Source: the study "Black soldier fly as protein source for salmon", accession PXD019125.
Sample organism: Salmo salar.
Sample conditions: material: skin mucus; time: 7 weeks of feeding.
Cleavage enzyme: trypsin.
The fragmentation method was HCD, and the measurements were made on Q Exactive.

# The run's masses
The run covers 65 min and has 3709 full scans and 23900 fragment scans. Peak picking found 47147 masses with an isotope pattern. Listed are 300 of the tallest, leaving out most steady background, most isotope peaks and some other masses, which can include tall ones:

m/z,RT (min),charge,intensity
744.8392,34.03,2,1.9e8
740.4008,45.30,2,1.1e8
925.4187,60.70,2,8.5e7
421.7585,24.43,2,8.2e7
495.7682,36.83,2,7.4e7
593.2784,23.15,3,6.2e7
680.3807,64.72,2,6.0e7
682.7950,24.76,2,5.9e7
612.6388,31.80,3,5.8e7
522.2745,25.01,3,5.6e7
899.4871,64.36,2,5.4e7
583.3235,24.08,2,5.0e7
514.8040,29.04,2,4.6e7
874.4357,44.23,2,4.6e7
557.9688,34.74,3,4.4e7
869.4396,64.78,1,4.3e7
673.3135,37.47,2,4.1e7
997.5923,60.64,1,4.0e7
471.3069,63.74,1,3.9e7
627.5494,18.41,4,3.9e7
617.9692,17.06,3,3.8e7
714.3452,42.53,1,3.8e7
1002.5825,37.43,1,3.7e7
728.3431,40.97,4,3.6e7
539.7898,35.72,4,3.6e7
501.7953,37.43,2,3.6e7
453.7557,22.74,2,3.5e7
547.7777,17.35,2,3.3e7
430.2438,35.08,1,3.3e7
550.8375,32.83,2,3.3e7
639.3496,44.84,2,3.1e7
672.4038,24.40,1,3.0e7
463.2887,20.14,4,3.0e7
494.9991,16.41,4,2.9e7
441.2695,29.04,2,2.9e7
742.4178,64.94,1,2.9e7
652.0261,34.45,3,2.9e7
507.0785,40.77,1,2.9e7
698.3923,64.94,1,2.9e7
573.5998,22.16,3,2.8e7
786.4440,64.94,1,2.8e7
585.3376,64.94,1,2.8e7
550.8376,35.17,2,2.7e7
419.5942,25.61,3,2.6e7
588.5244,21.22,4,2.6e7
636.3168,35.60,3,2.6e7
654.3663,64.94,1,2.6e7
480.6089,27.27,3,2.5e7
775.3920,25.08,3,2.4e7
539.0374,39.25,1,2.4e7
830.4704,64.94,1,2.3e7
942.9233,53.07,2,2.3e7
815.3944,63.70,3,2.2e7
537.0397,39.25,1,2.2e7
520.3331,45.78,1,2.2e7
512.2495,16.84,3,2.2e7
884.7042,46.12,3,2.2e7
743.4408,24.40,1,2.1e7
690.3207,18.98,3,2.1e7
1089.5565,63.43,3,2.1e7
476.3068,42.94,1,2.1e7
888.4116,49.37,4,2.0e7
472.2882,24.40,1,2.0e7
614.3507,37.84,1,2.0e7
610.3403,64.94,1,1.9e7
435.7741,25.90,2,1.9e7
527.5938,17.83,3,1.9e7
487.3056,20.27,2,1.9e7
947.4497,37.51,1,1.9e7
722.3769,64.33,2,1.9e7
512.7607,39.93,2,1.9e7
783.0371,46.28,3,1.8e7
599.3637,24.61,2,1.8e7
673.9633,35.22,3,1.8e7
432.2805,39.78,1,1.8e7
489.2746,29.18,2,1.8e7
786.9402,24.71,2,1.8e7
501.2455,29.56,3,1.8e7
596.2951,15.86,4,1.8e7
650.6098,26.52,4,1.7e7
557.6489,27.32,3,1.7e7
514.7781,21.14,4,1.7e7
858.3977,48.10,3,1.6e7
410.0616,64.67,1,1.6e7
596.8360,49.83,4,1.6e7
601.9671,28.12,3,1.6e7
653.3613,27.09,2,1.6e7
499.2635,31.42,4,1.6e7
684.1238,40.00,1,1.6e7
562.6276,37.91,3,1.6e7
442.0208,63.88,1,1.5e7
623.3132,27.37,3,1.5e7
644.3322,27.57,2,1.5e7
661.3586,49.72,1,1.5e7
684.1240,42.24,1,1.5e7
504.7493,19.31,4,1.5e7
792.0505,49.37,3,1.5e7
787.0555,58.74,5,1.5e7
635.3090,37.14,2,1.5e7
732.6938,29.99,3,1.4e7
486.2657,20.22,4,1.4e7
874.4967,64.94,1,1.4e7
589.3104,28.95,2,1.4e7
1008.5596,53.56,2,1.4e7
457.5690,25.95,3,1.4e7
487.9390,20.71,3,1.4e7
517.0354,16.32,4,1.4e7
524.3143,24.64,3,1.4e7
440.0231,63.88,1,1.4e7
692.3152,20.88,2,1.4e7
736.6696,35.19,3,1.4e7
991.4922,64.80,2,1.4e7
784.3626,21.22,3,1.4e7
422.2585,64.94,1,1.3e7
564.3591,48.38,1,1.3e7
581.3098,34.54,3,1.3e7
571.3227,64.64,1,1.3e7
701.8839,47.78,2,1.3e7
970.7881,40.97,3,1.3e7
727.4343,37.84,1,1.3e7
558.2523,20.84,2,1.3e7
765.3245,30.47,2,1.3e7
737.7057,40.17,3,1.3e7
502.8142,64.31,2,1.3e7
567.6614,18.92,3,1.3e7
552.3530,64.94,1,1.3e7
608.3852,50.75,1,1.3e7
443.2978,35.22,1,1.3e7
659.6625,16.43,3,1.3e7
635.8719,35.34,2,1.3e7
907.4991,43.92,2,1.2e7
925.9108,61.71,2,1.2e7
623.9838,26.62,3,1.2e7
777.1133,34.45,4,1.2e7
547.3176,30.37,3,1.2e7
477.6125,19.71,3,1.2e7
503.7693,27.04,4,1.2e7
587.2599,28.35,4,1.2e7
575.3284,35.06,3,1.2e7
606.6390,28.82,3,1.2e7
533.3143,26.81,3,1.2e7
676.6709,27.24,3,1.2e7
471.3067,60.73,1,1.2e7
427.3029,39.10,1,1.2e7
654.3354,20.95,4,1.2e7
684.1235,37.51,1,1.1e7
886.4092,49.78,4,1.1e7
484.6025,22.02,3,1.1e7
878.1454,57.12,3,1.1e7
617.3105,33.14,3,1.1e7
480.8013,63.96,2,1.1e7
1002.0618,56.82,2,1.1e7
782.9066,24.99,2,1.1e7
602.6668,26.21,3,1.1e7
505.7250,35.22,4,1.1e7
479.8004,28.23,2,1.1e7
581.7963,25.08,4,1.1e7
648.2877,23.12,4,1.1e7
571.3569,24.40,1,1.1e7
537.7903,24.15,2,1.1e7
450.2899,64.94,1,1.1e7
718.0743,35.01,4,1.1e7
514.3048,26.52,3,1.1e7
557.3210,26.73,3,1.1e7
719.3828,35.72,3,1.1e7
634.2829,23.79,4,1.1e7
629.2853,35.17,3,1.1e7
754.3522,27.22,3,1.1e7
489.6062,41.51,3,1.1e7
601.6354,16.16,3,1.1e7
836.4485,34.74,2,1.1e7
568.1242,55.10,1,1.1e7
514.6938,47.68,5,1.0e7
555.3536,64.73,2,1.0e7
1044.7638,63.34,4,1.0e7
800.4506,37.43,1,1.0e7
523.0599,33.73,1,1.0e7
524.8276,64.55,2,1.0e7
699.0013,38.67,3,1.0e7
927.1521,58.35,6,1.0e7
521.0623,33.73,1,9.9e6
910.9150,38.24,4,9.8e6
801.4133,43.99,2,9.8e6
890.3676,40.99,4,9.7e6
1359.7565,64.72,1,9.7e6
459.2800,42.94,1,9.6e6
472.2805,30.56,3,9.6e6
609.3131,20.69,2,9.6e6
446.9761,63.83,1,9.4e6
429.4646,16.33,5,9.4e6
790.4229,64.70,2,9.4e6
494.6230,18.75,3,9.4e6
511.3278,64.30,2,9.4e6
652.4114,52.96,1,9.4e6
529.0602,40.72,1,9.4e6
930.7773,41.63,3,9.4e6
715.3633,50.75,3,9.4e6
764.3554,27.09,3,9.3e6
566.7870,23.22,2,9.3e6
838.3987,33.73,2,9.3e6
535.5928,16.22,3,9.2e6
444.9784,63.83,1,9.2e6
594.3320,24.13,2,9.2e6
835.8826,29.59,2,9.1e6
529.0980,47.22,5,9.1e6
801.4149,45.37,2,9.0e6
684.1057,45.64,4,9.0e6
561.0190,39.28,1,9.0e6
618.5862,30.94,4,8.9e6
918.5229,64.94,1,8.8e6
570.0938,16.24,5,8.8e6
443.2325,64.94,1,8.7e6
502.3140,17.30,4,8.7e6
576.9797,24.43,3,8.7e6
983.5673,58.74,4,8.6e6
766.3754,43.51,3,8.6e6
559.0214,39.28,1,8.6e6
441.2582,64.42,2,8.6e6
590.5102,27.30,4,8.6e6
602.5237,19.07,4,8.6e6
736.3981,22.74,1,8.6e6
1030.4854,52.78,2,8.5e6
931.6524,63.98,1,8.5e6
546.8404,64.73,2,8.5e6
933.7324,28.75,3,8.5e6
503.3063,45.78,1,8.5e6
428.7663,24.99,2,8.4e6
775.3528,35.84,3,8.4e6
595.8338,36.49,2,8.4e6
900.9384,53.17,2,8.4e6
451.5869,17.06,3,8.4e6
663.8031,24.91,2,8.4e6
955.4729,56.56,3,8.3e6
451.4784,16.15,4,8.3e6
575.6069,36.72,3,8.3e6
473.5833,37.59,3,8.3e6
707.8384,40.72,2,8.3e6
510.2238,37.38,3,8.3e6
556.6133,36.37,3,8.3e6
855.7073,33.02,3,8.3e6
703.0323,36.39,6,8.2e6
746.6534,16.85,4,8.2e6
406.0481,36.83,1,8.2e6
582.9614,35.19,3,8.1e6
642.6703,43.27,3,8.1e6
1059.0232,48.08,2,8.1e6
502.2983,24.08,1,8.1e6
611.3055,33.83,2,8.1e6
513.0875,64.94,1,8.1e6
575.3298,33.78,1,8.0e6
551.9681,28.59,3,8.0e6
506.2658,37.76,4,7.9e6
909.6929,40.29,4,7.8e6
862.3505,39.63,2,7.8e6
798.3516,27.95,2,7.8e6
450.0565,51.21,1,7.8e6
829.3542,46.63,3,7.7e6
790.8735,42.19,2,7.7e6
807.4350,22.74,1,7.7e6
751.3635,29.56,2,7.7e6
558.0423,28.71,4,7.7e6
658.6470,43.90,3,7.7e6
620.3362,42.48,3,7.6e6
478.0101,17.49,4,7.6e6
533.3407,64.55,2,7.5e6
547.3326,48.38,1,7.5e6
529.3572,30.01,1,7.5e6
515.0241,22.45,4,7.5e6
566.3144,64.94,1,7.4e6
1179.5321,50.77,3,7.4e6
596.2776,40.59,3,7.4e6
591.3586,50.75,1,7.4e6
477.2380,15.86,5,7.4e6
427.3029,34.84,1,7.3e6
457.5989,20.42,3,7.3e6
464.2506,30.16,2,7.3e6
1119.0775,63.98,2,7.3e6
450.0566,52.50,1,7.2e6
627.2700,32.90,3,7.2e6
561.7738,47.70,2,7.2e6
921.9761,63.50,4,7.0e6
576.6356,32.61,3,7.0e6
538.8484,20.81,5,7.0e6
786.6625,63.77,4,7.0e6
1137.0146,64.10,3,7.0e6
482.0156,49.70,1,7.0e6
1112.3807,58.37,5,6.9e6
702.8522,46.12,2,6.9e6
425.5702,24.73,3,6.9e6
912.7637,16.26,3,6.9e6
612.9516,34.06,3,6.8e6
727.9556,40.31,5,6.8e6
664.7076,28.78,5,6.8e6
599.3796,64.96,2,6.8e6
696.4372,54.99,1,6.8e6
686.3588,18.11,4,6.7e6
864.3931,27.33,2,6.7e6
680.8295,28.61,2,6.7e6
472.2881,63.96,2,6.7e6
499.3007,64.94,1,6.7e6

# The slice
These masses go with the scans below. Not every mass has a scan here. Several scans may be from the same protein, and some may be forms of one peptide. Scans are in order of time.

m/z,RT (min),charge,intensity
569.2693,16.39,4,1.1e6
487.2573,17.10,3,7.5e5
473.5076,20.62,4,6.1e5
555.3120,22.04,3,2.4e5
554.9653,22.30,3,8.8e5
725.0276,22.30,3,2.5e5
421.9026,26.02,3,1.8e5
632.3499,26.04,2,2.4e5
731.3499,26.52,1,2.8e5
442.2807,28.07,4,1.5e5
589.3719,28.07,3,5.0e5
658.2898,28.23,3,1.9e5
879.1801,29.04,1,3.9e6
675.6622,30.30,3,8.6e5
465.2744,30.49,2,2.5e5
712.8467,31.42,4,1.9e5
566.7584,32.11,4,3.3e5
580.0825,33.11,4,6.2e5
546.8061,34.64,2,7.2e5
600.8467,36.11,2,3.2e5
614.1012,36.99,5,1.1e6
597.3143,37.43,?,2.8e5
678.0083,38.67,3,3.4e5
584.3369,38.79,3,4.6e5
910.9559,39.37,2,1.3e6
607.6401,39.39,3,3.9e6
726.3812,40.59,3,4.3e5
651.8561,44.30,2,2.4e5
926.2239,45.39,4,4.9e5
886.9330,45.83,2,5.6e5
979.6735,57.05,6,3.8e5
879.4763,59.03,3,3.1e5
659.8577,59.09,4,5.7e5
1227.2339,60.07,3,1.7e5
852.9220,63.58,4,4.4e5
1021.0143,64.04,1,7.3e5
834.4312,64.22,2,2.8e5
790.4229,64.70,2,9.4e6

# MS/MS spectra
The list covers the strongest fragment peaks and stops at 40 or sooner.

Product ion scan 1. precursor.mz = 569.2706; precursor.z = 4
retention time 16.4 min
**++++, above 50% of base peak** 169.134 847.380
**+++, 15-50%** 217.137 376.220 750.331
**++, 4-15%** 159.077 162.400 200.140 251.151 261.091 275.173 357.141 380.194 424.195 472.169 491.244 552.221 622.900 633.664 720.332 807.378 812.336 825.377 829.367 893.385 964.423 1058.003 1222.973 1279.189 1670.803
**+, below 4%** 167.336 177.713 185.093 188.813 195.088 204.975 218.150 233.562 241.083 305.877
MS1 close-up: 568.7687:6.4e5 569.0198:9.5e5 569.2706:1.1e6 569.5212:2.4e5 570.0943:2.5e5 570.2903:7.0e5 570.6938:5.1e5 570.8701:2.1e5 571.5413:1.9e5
Peptide candidates:
1. LMELHGEGGGSSAAKPSGDDTGAK picked at isotope +2, high, 90%
Annotated peaks: 218.150: y2 | 275.173: y3 | 376.220: y4 | 491.244: y5 | 750.331: y8 | 847.380: y9 | 424.195: y9²⁺ | 720.332: y23³⁺ | 200.140: y2-H2O | 829.367: y9-H2O | 825.377: b18-NH3²⁺ | 217.137: a2 | 159.077: internal SA | 185.093: internal PS | 195.088: internal HG | 251.151: internal LH | 261.091: internal ME | 357.141: internal PSGD | 380.194: internal ELH | 472.169: internal PSGDD

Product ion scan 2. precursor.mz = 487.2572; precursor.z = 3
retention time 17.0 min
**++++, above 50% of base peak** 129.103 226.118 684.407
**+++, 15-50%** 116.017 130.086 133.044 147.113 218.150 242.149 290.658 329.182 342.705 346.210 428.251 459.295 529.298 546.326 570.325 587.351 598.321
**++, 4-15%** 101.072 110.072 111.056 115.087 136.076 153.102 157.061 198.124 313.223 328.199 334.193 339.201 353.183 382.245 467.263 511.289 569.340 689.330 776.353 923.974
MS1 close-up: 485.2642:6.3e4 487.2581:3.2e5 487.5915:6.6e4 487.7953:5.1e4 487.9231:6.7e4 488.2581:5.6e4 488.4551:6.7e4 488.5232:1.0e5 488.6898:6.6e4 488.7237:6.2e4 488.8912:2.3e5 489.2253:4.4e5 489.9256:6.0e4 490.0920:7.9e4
Peptide candidates:
1. KALDTC(+57.02)SPQLQAK, very high, 99%
Annotated peaks: 147.113: y1 | 218.150: y2 | 346.210: y3 | 459.295: y4 | 587.351: y5 | 684.407: y6 | 342.705: y6²⁺ | 313.223: b3 | 428.251: b4 | 529.298: b5 | 689.330: b6 | 776.353: b7 | 129.103: y1-H2O | 130.086: y1-NH3 | 328.199: y3-H2O | 329.182: y3-NH3 | 570.325: y5-NH3 | 334.193: y6-NH3²⁺ | 511.289: b5-H2O | 198.124: internal PQ-CO | 226.118: internal PQ | 242.149: internal QL | 339.201: internal PQL | 467.263: internal PQLQ | 101.072: immonium Q | 133.044: immonium C(cam)

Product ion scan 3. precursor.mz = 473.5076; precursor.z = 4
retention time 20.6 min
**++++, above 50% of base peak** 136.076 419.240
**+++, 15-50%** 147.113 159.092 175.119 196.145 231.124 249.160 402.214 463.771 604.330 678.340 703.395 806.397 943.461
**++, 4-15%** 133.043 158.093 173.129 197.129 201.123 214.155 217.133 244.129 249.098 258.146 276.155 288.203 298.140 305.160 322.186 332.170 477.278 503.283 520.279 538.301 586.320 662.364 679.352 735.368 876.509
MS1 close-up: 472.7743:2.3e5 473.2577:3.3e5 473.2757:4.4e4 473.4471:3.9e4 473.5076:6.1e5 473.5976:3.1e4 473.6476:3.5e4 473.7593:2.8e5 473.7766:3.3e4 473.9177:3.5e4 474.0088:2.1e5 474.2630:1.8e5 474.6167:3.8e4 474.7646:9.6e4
Peptide candidates:
1. YLKDVTVKHQC(+57.02)VPFR picked at isotope +1, very high, 99%
Annotated peaks: 175.119: y1 | 322.186: y2 | 419.240: y3 | 678.340: y5 | 806.397: y6 | 943.461: y7 | 520.279: b4 | 158.093: y1-NH3 | 305.160: y2-NH3 | 402.214: y3-NH3 | 249.160: a2 | 173.129: internal VT-CO | 197.129: internal VP | 201.123: internal VT | 244.129: internal KD | 133.043: immonium C(cam) | 136.076: immonium Y

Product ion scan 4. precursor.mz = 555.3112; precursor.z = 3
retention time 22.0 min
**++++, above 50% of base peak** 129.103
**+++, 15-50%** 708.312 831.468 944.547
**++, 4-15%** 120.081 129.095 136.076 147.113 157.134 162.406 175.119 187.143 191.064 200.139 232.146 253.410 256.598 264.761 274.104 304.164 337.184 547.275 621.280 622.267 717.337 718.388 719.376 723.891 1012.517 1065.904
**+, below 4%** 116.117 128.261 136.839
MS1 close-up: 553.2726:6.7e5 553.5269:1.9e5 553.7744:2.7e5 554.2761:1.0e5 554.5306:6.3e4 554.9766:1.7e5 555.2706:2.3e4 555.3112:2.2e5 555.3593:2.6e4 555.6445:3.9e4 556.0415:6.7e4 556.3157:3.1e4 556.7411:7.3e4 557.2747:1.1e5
Peptide candidates:
1. AKFTGDVILTARNEK picked at isotope +1, high, 90%
Annotated peaks: 147.113: y1 | 718.388: y6 | 831.468: y7 | 944.547: y8 | 200.139: b2 | 719.376: b7 | 129.103: y1-H2O | 723.891: y13-NH3²⁺ | 274.104: internal TGD | 120.081: immonium F

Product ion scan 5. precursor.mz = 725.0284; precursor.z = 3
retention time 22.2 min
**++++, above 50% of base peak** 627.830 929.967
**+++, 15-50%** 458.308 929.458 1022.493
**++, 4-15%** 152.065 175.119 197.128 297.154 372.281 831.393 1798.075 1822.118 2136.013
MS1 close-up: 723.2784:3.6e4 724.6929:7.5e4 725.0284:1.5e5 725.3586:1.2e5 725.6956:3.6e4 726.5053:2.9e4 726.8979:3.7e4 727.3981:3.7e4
Peptide candidates:
1. KGEPVEYDGPRNEQDIVAR picked at isotope +1, high, 90%
Annotated peaks: 175.119: y1 | 458.308: y4 | 627.830: y11²⁺ | 831.393: y14²⁺ | 929.458: y16²⁺ | 1022.493: y18²⁺ | 297.154: b3-H2O | 197.128: internal PV | 929.967: y16²⁺ isotope

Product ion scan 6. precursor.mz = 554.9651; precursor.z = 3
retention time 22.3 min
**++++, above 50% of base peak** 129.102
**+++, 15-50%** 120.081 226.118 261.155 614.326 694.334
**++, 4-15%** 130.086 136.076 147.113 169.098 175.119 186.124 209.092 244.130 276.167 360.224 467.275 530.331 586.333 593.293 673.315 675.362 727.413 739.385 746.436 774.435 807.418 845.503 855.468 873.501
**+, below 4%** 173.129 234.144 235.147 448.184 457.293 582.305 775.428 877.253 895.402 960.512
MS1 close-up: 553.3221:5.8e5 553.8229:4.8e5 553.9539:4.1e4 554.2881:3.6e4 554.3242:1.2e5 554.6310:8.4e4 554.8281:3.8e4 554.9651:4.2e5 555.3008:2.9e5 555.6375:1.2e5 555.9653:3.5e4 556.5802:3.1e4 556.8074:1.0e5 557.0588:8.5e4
Peptide candidates:
1. GKGSLGDKDFQGLVNK, high, 90%
Annotated peaks: 147.113: y1 | 261.155: y2 | 360.224: y3 | 530.331: y5 | 582.305: y10²⁺ | 739.385: y14²⁺ | 186.124: b2 | 129.102: y1-H2O | 130.086: y1-NH3 | 244.130: y2-NH3 | 169.098: b2-NH3 | 226.118: b3-NH3 | 448.184: internal DFQG | 120.081: immonium F

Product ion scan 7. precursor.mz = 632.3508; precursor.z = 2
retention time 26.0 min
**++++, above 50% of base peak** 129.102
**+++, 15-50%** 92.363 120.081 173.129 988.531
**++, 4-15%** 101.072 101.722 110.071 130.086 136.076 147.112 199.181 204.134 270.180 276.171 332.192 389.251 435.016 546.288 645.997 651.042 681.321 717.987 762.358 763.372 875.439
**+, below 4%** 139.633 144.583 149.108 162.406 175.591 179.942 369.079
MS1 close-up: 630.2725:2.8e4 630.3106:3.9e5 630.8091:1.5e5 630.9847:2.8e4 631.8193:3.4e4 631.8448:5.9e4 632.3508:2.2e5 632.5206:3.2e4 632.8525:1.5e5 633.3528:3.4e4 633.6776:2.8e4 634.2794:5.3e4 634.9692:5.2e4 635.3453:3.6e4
Peptide candidates:
1. FKLISEDVQGK, very high, 99%
Annotated peaks: 147.112: y1 | 204.134: y2 | 332.192: y3 | 546.288: y5 | 762.358: y7 | 875.439: y8 | 988.531: y9 | 276.171: b2 | 389.251: b3 | 129.102: y1-H2O | 130.086: y1-NH3 | 101.072: immonium Q | 120.081: immonium F

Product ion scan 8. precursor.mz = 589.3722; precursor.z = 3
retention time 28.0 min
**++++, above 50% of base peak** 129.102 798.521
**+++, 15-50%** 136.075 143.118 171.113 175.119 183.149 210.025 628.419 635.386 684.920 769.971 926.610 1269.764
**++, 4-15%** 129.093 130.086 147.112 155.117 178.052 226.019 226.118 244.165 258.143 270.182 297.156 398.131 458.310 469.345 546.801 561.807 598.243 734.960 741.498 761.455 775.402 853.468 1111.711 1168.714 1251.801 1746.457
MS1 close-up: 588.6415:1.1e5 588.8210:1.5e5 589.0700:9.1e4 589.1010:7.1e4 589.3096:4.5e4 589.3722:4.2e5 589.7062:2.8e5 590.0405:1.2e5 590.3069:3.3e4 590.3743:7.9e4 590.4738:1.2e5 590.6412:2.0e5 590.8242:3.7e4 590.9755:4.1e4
Peptide candidates:
1. KVAVVTGANKGIGLAIVR, very high, 99%
Annotated peaks: 175.119: y1 | 458.310: y4 | 628.419: y6 | 741.498: y7 | 798.521: y8 | 926.610: y9 | 1168.714: y12 | 1269.764: y13 | 635.386: y13²⁺ | 684.920: y14²⁺ | 769.971: y16²⁺ | 761.455: y16-NH3²⁺ | 143.118: internal VA-CO | 171.113: internal VA | 258.143: internal VTG | 270.182: internal VAV

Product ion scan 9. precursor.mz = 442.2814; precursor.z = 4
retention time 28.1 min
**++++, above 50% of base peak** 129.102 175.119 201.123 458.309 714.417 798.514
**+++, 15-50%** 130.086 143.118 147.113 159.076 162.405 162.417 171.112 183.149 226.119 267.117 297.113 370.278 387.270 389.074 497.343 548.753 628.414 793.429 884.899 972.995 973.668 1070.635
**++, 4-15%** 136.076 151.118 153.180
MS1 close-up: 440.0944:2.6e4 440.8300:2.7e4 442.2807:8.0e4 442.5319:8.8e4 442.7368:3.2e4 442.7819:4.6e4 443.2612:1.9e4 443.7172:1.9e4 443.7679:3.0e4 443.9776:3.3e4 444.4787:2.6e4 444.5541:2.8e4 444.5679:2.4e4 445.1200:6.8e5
Same neutral mass as scan 8, at another charge and at about the same time. The peaks in common include that scan's y1, y4, y6 and y8.
Peptide candidates:
1. KVAVVTGANKGIGLAIVR, high, 90%
Annotated peaks: 175.119: y1 | 387.270: y3 | 458.309: y4 | 628.414: y6 | 798.514: y8 | 497.343: b5

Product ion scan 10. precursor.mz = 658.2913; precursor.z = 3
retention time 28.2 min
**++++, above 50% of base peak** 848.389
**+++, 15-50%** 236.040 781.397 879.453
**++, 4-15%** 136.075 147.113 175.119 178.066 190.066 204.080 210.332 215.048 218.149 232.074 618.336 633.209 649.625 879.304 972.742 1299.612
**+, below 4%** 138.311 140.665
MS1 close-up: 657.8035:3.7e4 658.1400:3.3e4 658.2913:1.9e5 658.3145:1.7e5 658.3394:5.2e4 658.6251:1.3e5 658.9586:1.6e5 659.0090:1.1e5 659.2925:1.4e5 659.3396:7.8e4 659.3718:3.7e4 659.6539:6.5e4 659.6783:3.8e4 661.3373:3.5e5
Peptide candidates:
1. AC(+57.02)QGQETNHVPVWC(+57.02)MR, high, 85%
2. another sequence or form, very low, 15%
Annotated peaks: 175.119: y1 | 848.389: y6 | 1299.612: y10 | 232.074: b2 | 204.080: a2

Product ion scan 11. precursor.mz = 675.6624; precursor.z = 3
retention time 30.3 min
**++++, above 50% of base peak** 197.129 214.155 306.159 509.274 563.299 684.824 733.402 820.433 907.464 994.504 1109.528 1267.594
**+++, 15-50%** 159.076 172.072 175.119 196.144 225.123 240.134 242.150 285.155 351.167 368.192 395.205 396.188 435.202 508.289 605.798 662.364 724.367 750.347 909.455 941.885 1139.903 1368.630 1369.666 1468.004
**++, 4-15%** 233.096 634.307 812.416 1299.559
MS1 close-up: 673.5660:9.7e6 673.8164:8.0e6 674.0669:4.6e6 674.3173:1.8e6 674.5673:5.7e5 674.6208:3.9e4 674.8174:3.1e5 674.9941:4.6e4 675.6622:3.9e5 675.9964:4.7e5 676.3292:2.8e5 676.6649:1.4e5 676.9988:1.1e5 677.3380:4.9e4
Peptide candidates:
1. QLGNIMTGTDSSSAVKEMR, very high, 99%
Annotated peaks: 175.119: y1 | 306.159: y2 | 435.202: y3 | 563.299: y4 | 662.364: y5 | 733.402: y6 | 820.433: y7 | 907.464: y8 | 994.504: y9 | 1109.528: y10 | 605.798: y11²⁺ | 1267.594: y12 | 634.307: y12²⁺ | 1368.630: y13 | 684.824: y13²⁺ | 750.347: y14²⁺ | 242.150: b2 | 225.123: b2-NH3 | 395.205: b4-H2O | 396.188: b4-NH3 | 508.289: b5-H2O | 509.274: b5-NH3 | 214.155: a2 | 159.076: internal TG | 172.072: internal GN | 233.096: internal MT | 285.155: internal LGN

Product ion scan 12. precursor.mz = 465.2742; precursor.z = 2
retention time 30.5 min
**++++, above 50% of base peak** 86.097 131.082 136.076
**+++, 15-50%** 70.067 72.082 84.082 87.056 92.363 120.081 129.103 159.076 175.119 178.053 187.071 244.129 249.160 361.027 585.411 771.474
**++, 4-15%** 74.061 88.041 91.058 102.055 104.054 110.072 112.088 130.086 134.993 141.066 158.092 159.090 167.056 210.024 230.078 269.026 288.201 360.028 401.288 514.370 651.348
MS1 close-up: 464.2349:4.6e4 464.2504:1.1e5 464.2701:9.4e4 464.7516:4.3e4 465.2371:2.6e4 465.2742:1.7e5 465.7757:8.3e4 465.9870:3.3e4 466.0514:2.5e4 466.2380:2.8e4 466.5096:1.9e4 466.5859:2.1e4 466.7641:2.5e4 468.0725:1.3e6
Peptide candidates:
1. SAGEALLLR, high, 95%
Annotated peaks: 175.119: y1 | 288.201: y2 | 401.288: y3 | 514.370: y4 | 585.411: y5 | 771.474: y7 | 159.076: b2 | 158.092: y1-NH3 | 141.066: b2-H2O | 131.082: a2 | 187.071: internal GE | 86.097: immonium L/I | 102.055: immonium E | 112.088: immonium R-NH3

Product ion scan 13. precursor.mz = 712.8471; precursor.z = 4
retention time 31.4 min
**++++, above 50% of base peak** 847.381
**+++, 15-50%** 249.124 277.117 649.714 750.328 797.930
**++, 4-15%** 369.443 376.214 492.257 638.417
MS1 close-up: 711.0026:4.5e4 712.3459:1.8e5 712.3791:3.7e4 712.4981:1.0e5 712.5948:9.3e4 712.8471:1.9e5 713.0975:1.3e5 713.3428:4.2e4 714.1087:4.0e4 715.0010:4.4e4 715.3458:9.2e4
Peptide candidates:
1. FELGKLMELHGEGGGSSAAKPSGDDTGAK picked at isotope +2, low, 60%
2. another sequence or form, low, 40%
Annotated peaks: 376.214: y4 | 750.328: y8 | 847.381: y9 | 277.117: b2 | 249.124: a2

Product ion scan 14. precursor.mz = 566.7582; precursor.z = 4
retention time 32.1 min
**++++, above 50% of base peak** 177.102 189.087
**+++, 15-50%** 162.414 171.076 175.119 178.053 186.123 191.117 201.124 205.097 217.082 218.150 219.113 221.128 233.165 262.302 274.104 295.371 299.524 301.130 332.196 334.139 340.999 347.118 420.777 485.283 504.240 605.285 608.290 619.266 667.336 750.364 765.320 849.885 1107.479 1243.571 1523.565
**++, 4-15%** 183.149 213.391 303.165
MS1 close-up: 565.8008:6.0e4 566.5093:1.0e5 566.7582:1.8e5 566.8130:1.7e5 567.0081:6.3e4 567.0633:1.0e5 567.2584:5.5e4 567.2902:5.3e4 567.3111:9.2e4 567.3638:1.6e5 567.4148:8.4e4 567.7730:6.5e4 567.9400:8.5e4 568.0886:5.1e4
Peptide candidates:
1. SEGFEVAYHHLDIC(+57.02)DQGSAK picked at isotope +1, high, 90%
Annotated peaks: 218.150: y2 | 605.285: y6 | 765.320: y7 | 1243.571: y11 | 217.082: b2 | 274.104: b3 | 201.124: y2-NH3 | 189.087: a2 | 334.139: internal EGF

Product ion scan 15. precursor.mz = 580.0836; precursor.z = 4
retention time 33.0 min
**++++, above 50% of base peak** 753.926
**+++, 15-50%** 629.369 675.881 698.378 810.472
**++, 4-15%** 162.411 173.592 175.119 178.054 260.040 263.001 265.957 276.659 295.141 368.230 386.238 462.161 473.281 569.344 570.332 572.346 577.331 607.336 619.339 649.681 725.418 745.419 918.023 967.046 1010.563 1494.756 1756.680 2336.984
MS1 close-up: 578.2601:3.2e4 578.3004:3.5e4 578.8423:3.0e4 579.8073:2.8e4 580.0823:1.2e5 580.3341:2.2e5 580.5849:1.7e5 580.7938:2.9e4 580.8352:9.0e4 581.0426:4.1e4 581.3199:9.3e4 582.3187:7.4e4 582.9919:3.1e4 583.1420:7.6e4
Peptide candidates:
1. KGLSPSQIGVILRDSHGVAQVR, very high, 99%
Annotated peaks: 175.119: y1 | 473.281: y4 | 572.346: y5 | 629.369: y6 | 619.339: y11²⁺ | 675.881: y12²⁺ | 725.418: y13²⁺ | 753.926: y14²⁺ | 810.472: y15²⁺ | 918.023: y17²⁺ | 386.238: b4 | 570.332: b6 | 698.378: b7 | 745.419: y14-NH3²⁺ | 368.230: b4-H2O | 276.659: b6-H2O²⁺

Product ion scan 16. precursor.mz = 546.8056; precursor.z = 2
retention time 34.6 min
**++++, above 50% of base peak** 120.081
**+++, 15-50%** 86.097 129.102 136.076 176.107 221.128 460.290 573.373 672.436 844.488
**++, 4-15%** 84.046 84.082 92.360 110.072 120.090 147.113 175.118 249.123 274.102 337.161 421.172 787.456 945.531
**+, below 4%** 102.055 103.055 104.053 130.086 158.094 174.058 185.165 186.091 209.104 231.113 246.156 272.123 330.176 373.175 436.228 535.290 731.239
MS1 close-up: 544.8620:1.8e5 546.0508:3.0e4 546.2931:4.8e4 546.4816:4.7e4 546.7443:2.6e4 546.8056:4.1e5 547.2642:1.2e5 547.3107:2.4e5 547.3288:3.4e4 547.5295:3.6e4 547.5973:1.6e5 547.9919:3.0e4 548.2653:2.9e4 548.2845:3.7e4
Peptide candidates:
1. FTGDVILTAR, very high, 99%
Annotated peaks: 175.118: y1 | 246.156: y2 | 460.290: y4 | 573.373: y5 | 672.436: y6 | 787.456: y7 | 844.488: y8 | 945.531: y9 | 249.123: b2 | 421.172: b4 | 158.094: y1-NH3 | 330.176: y3-NH3 | 231.113: b2-H2O | 221.128: a2 | 272.123: internal GDV | 274.102: internal TGD | 86.097: immonium L/I | 120.081: immonium F

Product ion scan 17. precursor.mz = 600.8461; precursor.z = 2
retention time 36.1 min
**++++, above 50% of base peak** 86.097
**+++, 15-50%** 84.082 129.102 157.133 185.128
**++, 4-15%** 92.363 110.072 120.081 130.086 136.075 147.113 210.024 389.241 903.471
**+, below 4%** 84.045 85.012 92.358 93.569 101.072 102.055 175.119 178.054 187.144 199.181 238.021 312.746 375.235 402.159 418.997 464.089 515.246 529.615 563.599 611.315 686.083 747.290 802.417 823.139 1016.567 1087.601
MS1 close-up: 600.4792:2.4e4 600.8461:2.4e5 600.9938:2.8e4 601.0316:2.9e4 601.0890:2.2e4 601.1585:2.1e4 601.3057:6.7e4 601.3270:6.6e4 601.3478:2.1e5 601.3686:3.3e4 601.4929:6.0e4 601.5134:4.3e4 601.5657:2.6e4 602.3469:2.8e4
Peptide candidates:
1. IALTDNALIEK, very high, 99%
Annotated peaks: 147.113: y1 | 389.241: y3 | 802.417: y7 | 903.471: y8 | 1016.567: y9 | 1087.601: y10 | 185.128: b2 | 129.102: y1-H2O | 130.086: y1-NH3 | 611.315: b6-NH3 | 157.133: a2 | 402.159: internal TDNA | 84.045: immonium E-H2O | 84.082: immonium K-NH3 | 86.097: immonium L/I | 102.055: immonium E

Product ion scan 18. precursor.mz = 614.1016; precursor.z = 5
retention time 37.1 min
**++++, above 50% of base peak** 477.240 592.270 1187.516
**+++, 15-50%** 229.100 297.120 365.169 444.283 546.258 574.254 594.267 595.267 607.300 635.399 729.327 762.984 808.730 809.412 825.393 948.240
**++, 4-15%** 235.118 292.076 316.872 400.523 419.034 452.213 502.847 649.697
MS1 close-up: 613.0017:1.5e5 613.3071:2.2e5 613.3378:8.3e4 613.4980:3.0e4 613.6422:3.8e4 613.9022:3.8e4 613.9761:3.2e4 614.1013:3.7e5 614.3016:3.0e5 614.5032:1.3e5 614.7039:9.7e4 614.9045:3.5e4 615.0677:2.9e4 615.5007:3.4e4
Peptide candidates: not identified

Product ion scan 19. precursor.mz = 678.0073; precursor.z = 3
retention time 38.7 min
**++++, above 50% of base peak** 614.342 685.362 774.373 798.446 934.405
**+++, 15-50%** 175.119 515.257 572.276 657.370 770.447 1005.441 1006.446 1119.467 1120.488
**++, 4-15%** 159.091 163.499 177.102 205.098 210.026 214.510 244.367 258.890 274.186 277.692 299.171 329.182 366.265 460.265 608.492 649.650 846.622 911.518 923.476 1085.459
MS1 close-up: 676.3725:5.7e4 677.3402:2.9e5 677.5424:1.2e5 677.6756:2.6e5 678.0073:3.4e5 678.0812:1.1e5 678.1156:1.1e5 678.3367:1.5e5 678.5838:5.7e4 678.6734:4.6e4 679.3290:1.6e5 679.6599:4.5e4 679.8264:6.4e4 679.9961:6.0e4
Peptide candidates:
1. TRAADGILLNAC(+57.02)C(+57.02)PGWVR picked at isotope +2, very high, 99%
Annotated peaks: 175.119: y1 | 274.186: y2 | 460.265: y3 | 614.342: y5 | 774.373: y6 | 934.405: y7 | 1005.441: y8 | 1119.467: y9 | 515.257: b5 | 572.276: b6 | 685.362: b7 | 798.446: b8 | 911.518: b9 | 657.370: a7 | 770.447: a8 | 299.171: internal LNA | 159.091: immonium W | 1006.446: y8 isotope

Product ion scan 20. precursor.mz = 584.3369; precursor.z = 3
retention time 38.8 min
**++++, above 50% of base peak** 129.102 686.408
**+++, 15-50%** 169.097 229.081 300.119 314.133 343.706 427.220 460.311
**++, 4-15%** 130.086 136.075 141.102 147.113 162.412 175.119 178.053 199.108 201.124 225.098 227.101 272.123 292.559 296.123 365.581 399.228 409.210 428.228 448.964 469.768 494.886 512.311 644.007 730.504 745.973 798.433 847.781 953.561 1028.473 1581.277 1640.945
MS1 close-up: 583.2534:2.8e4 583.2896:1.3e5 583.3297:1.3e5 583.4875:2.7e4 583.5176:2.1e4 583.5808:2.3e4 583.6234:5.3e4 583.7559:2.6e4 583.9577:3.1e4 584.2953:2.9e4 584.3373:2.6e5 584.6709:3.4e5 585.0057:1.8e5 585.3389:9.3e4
Peptide candidates:
1. (+42.01)-ADAEKKLPAVPESLLK, high, 90%
Annotated peaks: 147.113: y1 | 460.311: y4 | 686.408: y6 | 343.706: y6²⁺ | 953.561: y9 | 229.081: b2 | 300.119: b3 | 798.433: b7 | 129.102: y1-H2O | 130.086: y1-NH3 | 272.123: a3 | 296.123: internal PES-H2O | 314.133: internal PES | 427.220: internal PESL

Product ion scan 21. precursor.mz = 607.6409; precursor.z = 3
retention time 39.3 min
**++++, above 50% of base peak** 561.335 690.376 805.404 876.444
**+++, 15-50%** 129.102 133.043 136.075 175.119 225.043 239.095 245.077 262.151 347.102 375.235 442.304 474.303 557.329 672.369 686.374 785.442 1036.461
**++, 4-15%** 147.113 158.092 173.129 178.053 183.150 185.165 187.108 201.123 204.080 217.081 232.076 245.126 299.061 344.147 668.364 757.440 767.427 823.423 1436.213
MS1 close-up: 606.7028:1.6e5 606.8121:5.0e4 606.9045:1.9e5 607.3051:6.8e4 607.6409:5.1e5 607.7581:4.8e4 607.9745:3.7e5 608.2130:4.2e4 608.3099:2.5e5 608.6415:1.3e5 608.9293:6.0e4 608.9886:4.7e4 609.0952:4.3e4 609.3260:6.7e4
Peptide candidates:
1. KTLVDEVC(+57.02)ADESVLSR, very high, 99%
Annotated peaks: 175.119: y1 | 262.151: y2 | 375.235: y3 | 474.303: y4 | 561.335: y5 | 690.376: y6 | 805.404: y7 | 876.444: y8 | 442.304: b4 | 557.329: b5 | 686.374: b6 | 785.442: b7 | 158.092: y1-NH3 | 245.126: y2-NH3 | 672.369: y6-H2O | 668.364: b6-H2O | 767.427: b7-H2O | 757.440: a7 | 173.129: internal LS-CO | 187.108: internal SV | 201.123: internal LS | 204.080: internal C(+57.02)A-CO | 217.081: internal ES | 232.076: internal C(+57.02)A | 245.077: internal DE | 344.147: internal VDE | 347.102: internal C(+57.02)AD | 133.043: immonium C(cam)

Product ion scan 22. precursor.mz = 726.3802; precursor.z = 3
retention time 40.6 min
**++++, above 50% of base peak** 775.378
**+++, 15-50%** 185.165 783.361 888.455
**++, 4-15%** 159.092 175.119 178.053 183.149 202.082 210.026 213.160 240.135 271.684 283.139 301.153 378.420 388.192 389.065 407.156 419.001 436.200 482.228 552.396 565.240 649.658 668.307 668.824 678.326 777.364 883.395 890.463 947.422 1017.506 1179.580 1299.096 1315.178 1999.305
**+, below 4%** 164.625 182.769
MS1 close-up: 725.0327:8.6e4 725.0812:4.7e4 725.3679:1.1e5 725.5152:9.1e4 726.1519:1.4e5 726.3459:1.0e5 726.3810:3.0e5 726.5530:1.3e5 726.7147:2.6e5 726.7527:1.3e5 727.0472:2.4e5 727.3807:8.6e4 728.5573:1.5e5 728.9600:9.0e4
Peptide candidates:
1. LVNSVLEKDYQLPLETC(+57.02)R, high, 90%
Annotated peaks: 175.119: y1 | 436.200: y3 | 565.240: y4 | 678.326: y5 | 775.378: y6 | 388.192: y6²⁺ | 888.455: y7 | 1179.580: y9 | 213.160: b2 | 185.165: a2 | 202.082: internal NS | 283.139: internal VNS-H2O | 301.153: internal VNS | 407.156: internal DYQ

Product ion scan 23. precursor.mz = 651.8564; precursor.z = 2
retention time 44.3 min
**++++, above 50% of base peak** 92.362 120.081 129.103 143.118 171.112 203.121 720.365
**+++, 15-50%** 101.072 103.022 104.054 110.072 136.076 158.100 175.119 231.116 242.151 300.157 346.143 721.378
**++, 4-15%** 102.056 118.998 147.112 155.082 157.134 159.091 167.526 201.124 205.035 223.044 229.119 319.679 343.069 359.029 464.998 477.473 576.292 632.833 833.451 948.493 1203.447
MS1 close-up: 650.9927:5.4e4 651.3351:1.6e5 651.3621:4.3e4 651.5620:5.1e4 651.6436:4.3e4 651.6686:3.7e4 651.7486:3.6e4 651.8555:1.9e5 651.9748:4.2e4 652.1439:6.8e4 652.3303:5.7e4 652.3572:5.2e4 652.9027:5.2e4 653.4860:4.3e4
Peptide candidates:
1. AVAIDLPGFGQSK, very high, 99%
Annotated peaks: 147.112: y1 | 720.365: y7 | 833.451: y8 | 171.112: b2 | 242.151: b3 | 129.103: y1-H2O | 143.118: a2 | 300.157: internal AID | 101.072: immonium Q | 120.081: immonium F

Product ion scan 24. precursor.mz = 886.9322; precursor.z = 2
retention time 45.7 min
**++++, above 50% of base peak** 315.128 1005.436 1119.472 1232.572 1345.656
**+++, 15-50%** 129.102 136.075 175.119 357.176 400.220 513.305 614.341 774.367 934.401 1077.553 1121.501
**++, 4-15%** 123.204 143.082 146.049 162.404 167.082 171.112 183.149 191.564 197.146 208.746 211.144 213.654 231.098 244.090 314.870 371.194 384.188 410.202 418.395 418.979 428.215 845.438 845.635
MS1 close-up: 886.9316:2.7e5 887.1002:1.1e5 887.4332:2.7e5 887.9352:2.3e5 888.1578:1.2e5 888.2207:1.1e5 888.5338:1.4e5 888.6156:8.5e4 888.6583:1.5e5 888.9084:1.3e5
Peptide candidates:
1. AADGILLNAC(+57.02)C(+57.02)PGWVR, very high, 99%
Annotated peaks: 175.119: y1 | 614.341: y5 | 774.367: y6 | 934.401: y7 | 1005.436: y8 | 1119.472: y9 | 1232.572: y10 | 1345.656: y11 | 143.082: b2 | 315.128: b4 | 428.215: b5 | 410.202: b5-H2O | 400.220: a5 | 171.112: internal GI | 244.090: internal ADG | 357.176: internal ADGI

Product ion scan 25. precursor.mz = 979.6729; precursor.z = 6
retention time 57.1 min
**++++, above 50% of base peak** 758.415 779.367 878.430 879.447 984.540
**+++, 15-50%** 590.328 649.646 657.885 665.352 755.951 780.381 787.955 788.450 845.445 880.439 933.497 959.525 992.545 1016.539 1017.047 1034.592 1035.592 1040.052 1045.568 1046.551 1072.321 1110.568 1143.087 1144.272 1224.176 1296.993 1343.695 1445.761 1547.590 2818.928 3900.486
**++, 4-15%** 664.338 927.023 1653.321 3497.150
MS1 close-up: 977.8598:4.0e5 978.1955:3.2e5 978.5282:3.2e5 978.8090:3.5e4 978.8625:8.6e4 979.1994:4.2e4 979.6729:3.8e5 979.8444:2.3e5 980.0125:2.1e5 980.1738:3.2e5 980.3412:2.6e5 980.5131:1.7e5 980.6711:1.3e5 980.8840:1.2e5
Peptide candidates: no reliable match

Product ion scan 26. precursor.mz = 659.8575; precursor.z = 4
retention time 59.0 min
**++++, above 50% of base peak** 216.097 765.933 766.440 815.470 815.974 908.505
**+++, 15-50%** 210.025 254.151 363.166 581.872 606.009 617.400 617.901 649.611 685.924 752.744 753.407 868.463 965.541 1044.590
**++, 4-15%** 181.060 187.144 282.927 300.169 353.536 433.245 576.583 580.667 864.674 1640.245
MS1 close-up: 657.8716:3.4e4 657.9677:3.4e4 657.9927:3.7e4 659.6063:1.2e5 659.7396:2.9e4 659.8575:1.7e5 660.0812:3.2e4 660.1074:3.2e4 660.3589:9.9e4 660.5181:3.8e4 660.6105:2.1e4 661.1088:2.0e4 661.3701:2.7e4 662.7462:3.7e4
Peptide candidates:
1. TNFWGTLWVC(+57.02)HALLPLLRPNAR picked at isotope +1, moderate, 70%
2. TNFWGTLWVC(+57.02)HALIPLLRPNAR picked at isotope +1, very low, 20%
The sequence fits with Ile and with Leu.
Annotated peaks (best match): 581.872: y10²⁺ | 617.400: y11²⁺ | 685.924: y12²⁺ | 765.933: y13²⁺ | 815.470: y14²⁺ | 908.505: y15²⁺ | 606.009: y15³⁺ | 216.097: b2 | 363.166: b3 | 300.169: internal LW | 617.901: y11²⁺ isotope | 766.440: y13²⁺ isotope | 815.974: y14²⁺ isotope

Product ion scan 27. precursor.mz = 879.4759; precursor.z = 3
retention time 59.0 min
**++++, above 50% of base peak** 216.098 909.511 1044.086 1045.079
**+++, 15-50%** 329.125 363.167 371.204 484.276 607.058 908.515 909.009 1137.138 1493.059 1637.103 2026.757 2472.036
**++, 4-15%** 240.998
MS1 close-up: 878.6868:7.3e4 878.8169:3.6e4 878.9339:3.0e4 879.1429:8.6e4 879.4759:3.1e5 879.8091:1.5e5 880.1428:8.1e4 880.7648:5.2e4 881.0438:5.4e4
Peptide candidates:
1. TNFWGTLWVC(+57.02)HALLPLLRPNAR picked at isotope +1, low, 45%
2. TNFWGTLWVC(+57.02)HALIPLLRPNAR picked at isotope +1, very low, 10%
3. another sequence or form, low, 45%
The sequence fits with Ile and with Leu.
Annotated peaks (best match): 908.515: y15²⁺ | 1044.086: y18²⁺ | 1137.138: y19²⁺ | 216.098: b2 | 363.167: b3 | 909.009: y15²⁺ isotope | 909.511: y15²⁺ 2nd isotope

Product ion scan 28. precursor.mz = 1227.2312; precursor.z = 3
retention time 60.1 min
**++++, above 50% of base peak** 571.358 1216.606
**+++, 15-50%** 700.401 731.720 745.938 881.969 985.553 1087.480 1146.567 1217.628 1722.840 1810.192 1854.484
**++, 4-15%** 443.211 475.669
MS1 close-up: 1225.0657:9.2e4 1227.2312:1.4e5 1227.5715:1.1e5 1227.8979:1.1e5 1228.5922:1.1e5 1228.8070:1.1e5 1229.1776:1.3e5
Peptide candidates:
1. HAQGGMWYGVDVNNEDIADNYLAC(+57.02)VWEPSIVR picked at isotope +1, low, 55%
2. another sequence or form, low, 45%
Annotated peaks: 571.358: y5 | 700.401: y6 | 985.553: y8 | 1087.480: b10

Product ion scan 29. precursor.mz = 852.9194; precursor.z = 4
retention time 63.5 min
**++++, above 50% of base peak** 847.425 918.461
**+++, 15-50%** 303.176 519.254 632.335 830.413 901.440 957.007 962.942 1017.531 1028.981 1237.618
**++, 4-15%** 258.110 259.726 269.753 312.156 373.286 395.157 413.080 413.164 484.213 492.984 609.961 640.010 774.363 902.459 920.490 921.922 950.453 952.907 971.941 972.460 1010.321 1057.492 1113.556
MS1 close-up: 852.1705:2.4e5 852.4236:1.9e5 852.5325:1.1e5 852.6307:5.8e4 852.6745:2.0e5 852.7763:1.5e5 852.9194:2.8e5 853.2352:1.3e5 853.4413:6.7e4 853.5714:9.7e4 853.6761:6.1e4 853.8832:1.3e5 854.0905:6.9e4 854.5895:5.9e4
Peptide candidates:
1. GLDEN(+0.98)KDGKVSFQEYMTLIGYVANTLSEQR picked at isotope +2, low, 50%
2. GLDENKDGKVSFQEYMTLIGYVANTLSEQR picked at isotope +3, very low, 25%
3. GLDENKDGKVSFQ(+0.98)EYMTLIGYVANTLSEQR picked at isotope +2, very low, 15%
The extra dalton could be deamidation or an isotope peak.
Annotated peaks (best match): 303.176: y2 | 519.254: y4 | 632.335: y5 | 847.425: y7 | 918.461: y8 | 1017.531: y9 | 1237.618: y11 | 921.922: b16²⁺ | 1028.981: b18²⁺ | 830.413: b22³⁺ | 901.440: y8-NH3 | 258.110: internal QE

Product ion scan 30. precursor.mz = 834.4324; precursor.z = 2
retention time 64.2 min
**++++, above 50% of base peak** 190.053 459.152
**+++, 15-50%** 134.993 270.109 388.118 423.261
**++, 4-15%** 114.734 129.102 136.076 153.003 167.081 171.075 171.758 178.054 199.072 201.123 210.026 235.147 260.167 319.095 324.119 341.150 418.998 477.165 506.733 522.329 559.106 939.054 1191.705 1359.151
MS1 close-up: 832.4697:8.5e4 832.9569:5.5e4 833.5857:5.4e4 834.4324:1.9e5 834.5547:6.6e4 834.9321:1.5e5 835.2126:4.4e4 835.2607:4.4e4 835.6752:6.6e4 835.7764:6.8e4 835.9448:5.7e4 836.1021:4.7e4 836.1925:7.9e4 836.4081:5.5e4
Peptide candidates:
1. (+42.01)-M(+15.99)ESAIQTVVEVYLK, high, 90%
Annotated peaks: 423.261: y3 | 522.329: y4 | 1191.705: y10 | 190.053: b1 | 319.095: b2 | 477.165: b4 | 129.102: y1-H2O | 388.118: b3-H2O | 459.152: b4-H2O | 201.123: internal TV | 136.076: immonium Y

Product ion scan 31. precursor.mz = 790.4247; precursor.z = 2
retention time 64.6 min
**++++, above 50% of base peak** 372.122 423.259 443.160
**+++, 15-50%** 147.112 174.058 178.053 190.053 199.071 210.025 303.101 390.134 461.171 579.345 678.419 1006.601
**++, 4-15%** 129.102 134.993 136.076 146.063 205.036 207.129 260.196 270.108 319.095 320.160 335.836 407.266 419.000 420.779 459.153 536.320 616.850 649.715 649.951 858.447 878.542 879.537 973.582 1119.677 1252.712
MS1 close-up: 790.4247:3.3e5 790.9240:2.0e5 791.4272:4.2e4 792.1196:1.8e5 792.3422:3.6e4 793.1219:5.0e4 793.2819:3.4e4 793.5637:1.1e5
Peptide candidates:
1. (+42.01)-MESAIQTVVGVYLK, very high, 99%
Annotated peaks: 147.112: y1 | 260.196: y2 | 423.259: y3 | 579.345: y5 | 678.419: y6 | 878.542: y8 | 1006.601: y9 | 1119.677: y10 | 174.058: b1 | 303.101: b2 | 390.134: b3 | 461.171: b4 | 129.102: y1-H2O | 372.122: b3-H2O | 443.160: b4-H2O | 146.063: a1 | 320.160: internal GVY | 136.076: immonium Y

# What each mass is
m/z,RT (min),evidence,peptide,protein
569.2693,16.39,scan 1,LMELHGEGGGSSAAKPSGDDTGAK picked at isotope +2,rps3a
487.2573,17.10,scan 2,KALDTC(+57.02)SPQLQAK,DHCA
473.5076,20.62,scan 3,YLKDVTVKHQC(+57.02)VPFR picked at isotope +1,rpl17
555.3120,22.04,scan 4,AKFTGDVILTARNEK picked at isotope +1,DHCA
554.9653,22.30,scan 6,GKGSLGDKDFQGLVNK,S10AG
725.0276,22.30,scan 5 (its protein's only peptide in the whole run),KGEPVEYDGPRNEQDIVAR picked at isotope +1,Protein disulfide-isomerase A4 (A0A1S3QAY5) (rests on one peptide)
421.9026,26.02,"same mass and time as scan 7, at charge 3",FKLISEDVQGK,rps3a
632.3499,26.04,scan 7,FKLISEDVQGK,rps3a
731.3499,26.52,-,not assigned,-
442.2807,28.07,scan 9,KVAVVTGANKGIGLAIVR,DHCA
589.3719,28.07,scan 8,KVAVVTGANKGIGLAIVR,DHCA
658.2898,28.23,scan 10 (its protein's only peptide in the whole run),AC(+57.02)QGQETNHVPVWC(+57.02)MR,Uroporphyrinogen decarboxylase (A0A1S3LYL2) (rests on one peptide)
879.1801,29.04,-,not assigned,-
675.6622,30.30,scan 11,QLGNIMTGTDSSSAVKEMR,S10AG
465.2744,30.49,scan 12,SAGEALLLR,capn12
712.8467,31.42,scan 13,FELGKLMELHGEGGGSSAAKPSGDDTGAK picked at isotope +2 (uncertain),"rps3a, if the peptide is right"
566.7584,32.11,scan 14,SEGFEVAYHHLDIC(+57.02)DQGSAK picked at isotope +1,DHCA
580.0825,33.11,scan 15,KGLSPSQIGVILRDSHGVAQVR,RS13
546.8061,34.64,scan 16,FTGDVILTAR,DHCA
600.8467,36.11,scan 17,IALTDNALIEK,RL7
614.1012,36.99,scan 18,not assigned,-
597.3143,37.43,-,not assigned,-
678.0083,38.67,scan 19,TRAADGILLNAC(+57.02)C(+57.02)PGWVR picked at isotope +2,DHCA
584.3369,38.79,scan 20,(+42.01)-ADAEKKLPAVPESLLK,RL7
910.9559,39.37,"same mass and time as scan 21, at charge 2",KTLVDEVC(+57.02)ADESVLSR,alb1 (or a close relative)
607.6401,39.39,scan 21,KTLVDEVC(+57.02)ADESVLSR,alb1 (or a close relative)
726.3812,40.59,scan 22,LVNSVLEKDYQLPLETC(+57.02)R,capn12
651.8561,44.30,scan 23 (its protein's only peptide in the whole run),AVAIDLPGFGQSK,Putative protein-lysine deacylase ABHD14B (A0A1S3LE52) (rests on one peptide)
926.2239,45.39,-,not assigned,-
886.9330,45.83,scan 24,AADGILLNAC(+57.02)C(+57.02)PGWVR,DHCA
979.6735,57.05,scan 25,not assigned,-
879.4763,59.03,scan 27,TNFWGTLWVC(+57.02)HALLPLLRPNAR picked at isotope +1 (only a guess),"DHCA, if the peptide is right"
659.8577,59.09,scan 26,TNFWGTLWVC(+57.02)HALLPLLRPNAR picked at isotope +1 (I or L uncertain),DHCA
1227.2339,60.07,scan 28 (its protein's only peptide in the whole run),HAQGGMWYGVDVNNEDIADNYLAC(+57.02)VWEPSIVR picked at isotope +1 (uncertain),"cct7, if the peptide is right (rests on one peptide)"
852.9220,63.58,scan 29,GLDEN(+0.98)KDGKVSFQEYMTLIGYVANTLSEQR picked at isotope +2 (uncertain),S10AG
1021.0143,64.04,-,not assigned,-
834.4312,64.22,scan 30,(+42.01)-M(+15.99)ESAIQTVVEVYLK,S10AG
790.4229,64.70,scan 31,(+42.01)-MESAIQTVVGVYLK,a variant or close relative of S10AG

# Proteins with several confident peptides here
- Scans 1 and 7: 2 peptides of Small ribosomal subunit protein eS1 (rps3a, B5DGL6). These scans cover residues 84-94 and 228-251 of its 266 residues. Scan 13 may belong here too.
- Scans 2, 4, 8, 9, 14, 16, 19, 24 and 26: 8 peptides of carbonyl reductase (NADPH) (DHCA, B5X438). These scans cover residues 4-21, 26-40, 51-70, 112-133, 144-156 and 214-231 of its 276 residues. Scan 27 may belong here too.
- Scans 6, 11, 29, 30 and 31: 5 peptides of S100-A16 (S10AG, B5XDV1) or of its close relatives.
- Scans 12 and 22: 2 peptides of Calpain-8 (capn12, A0A1S3SXT2). These scans cover residues 262-270 and 566-583 of its 704 residues.
- Scans 17 and 20: 2 peptides of Large ribosomal subunit protein uL30 (RL7, B5X4H4). These scans cover residues 2-17 and 164-174 of its 245 residues.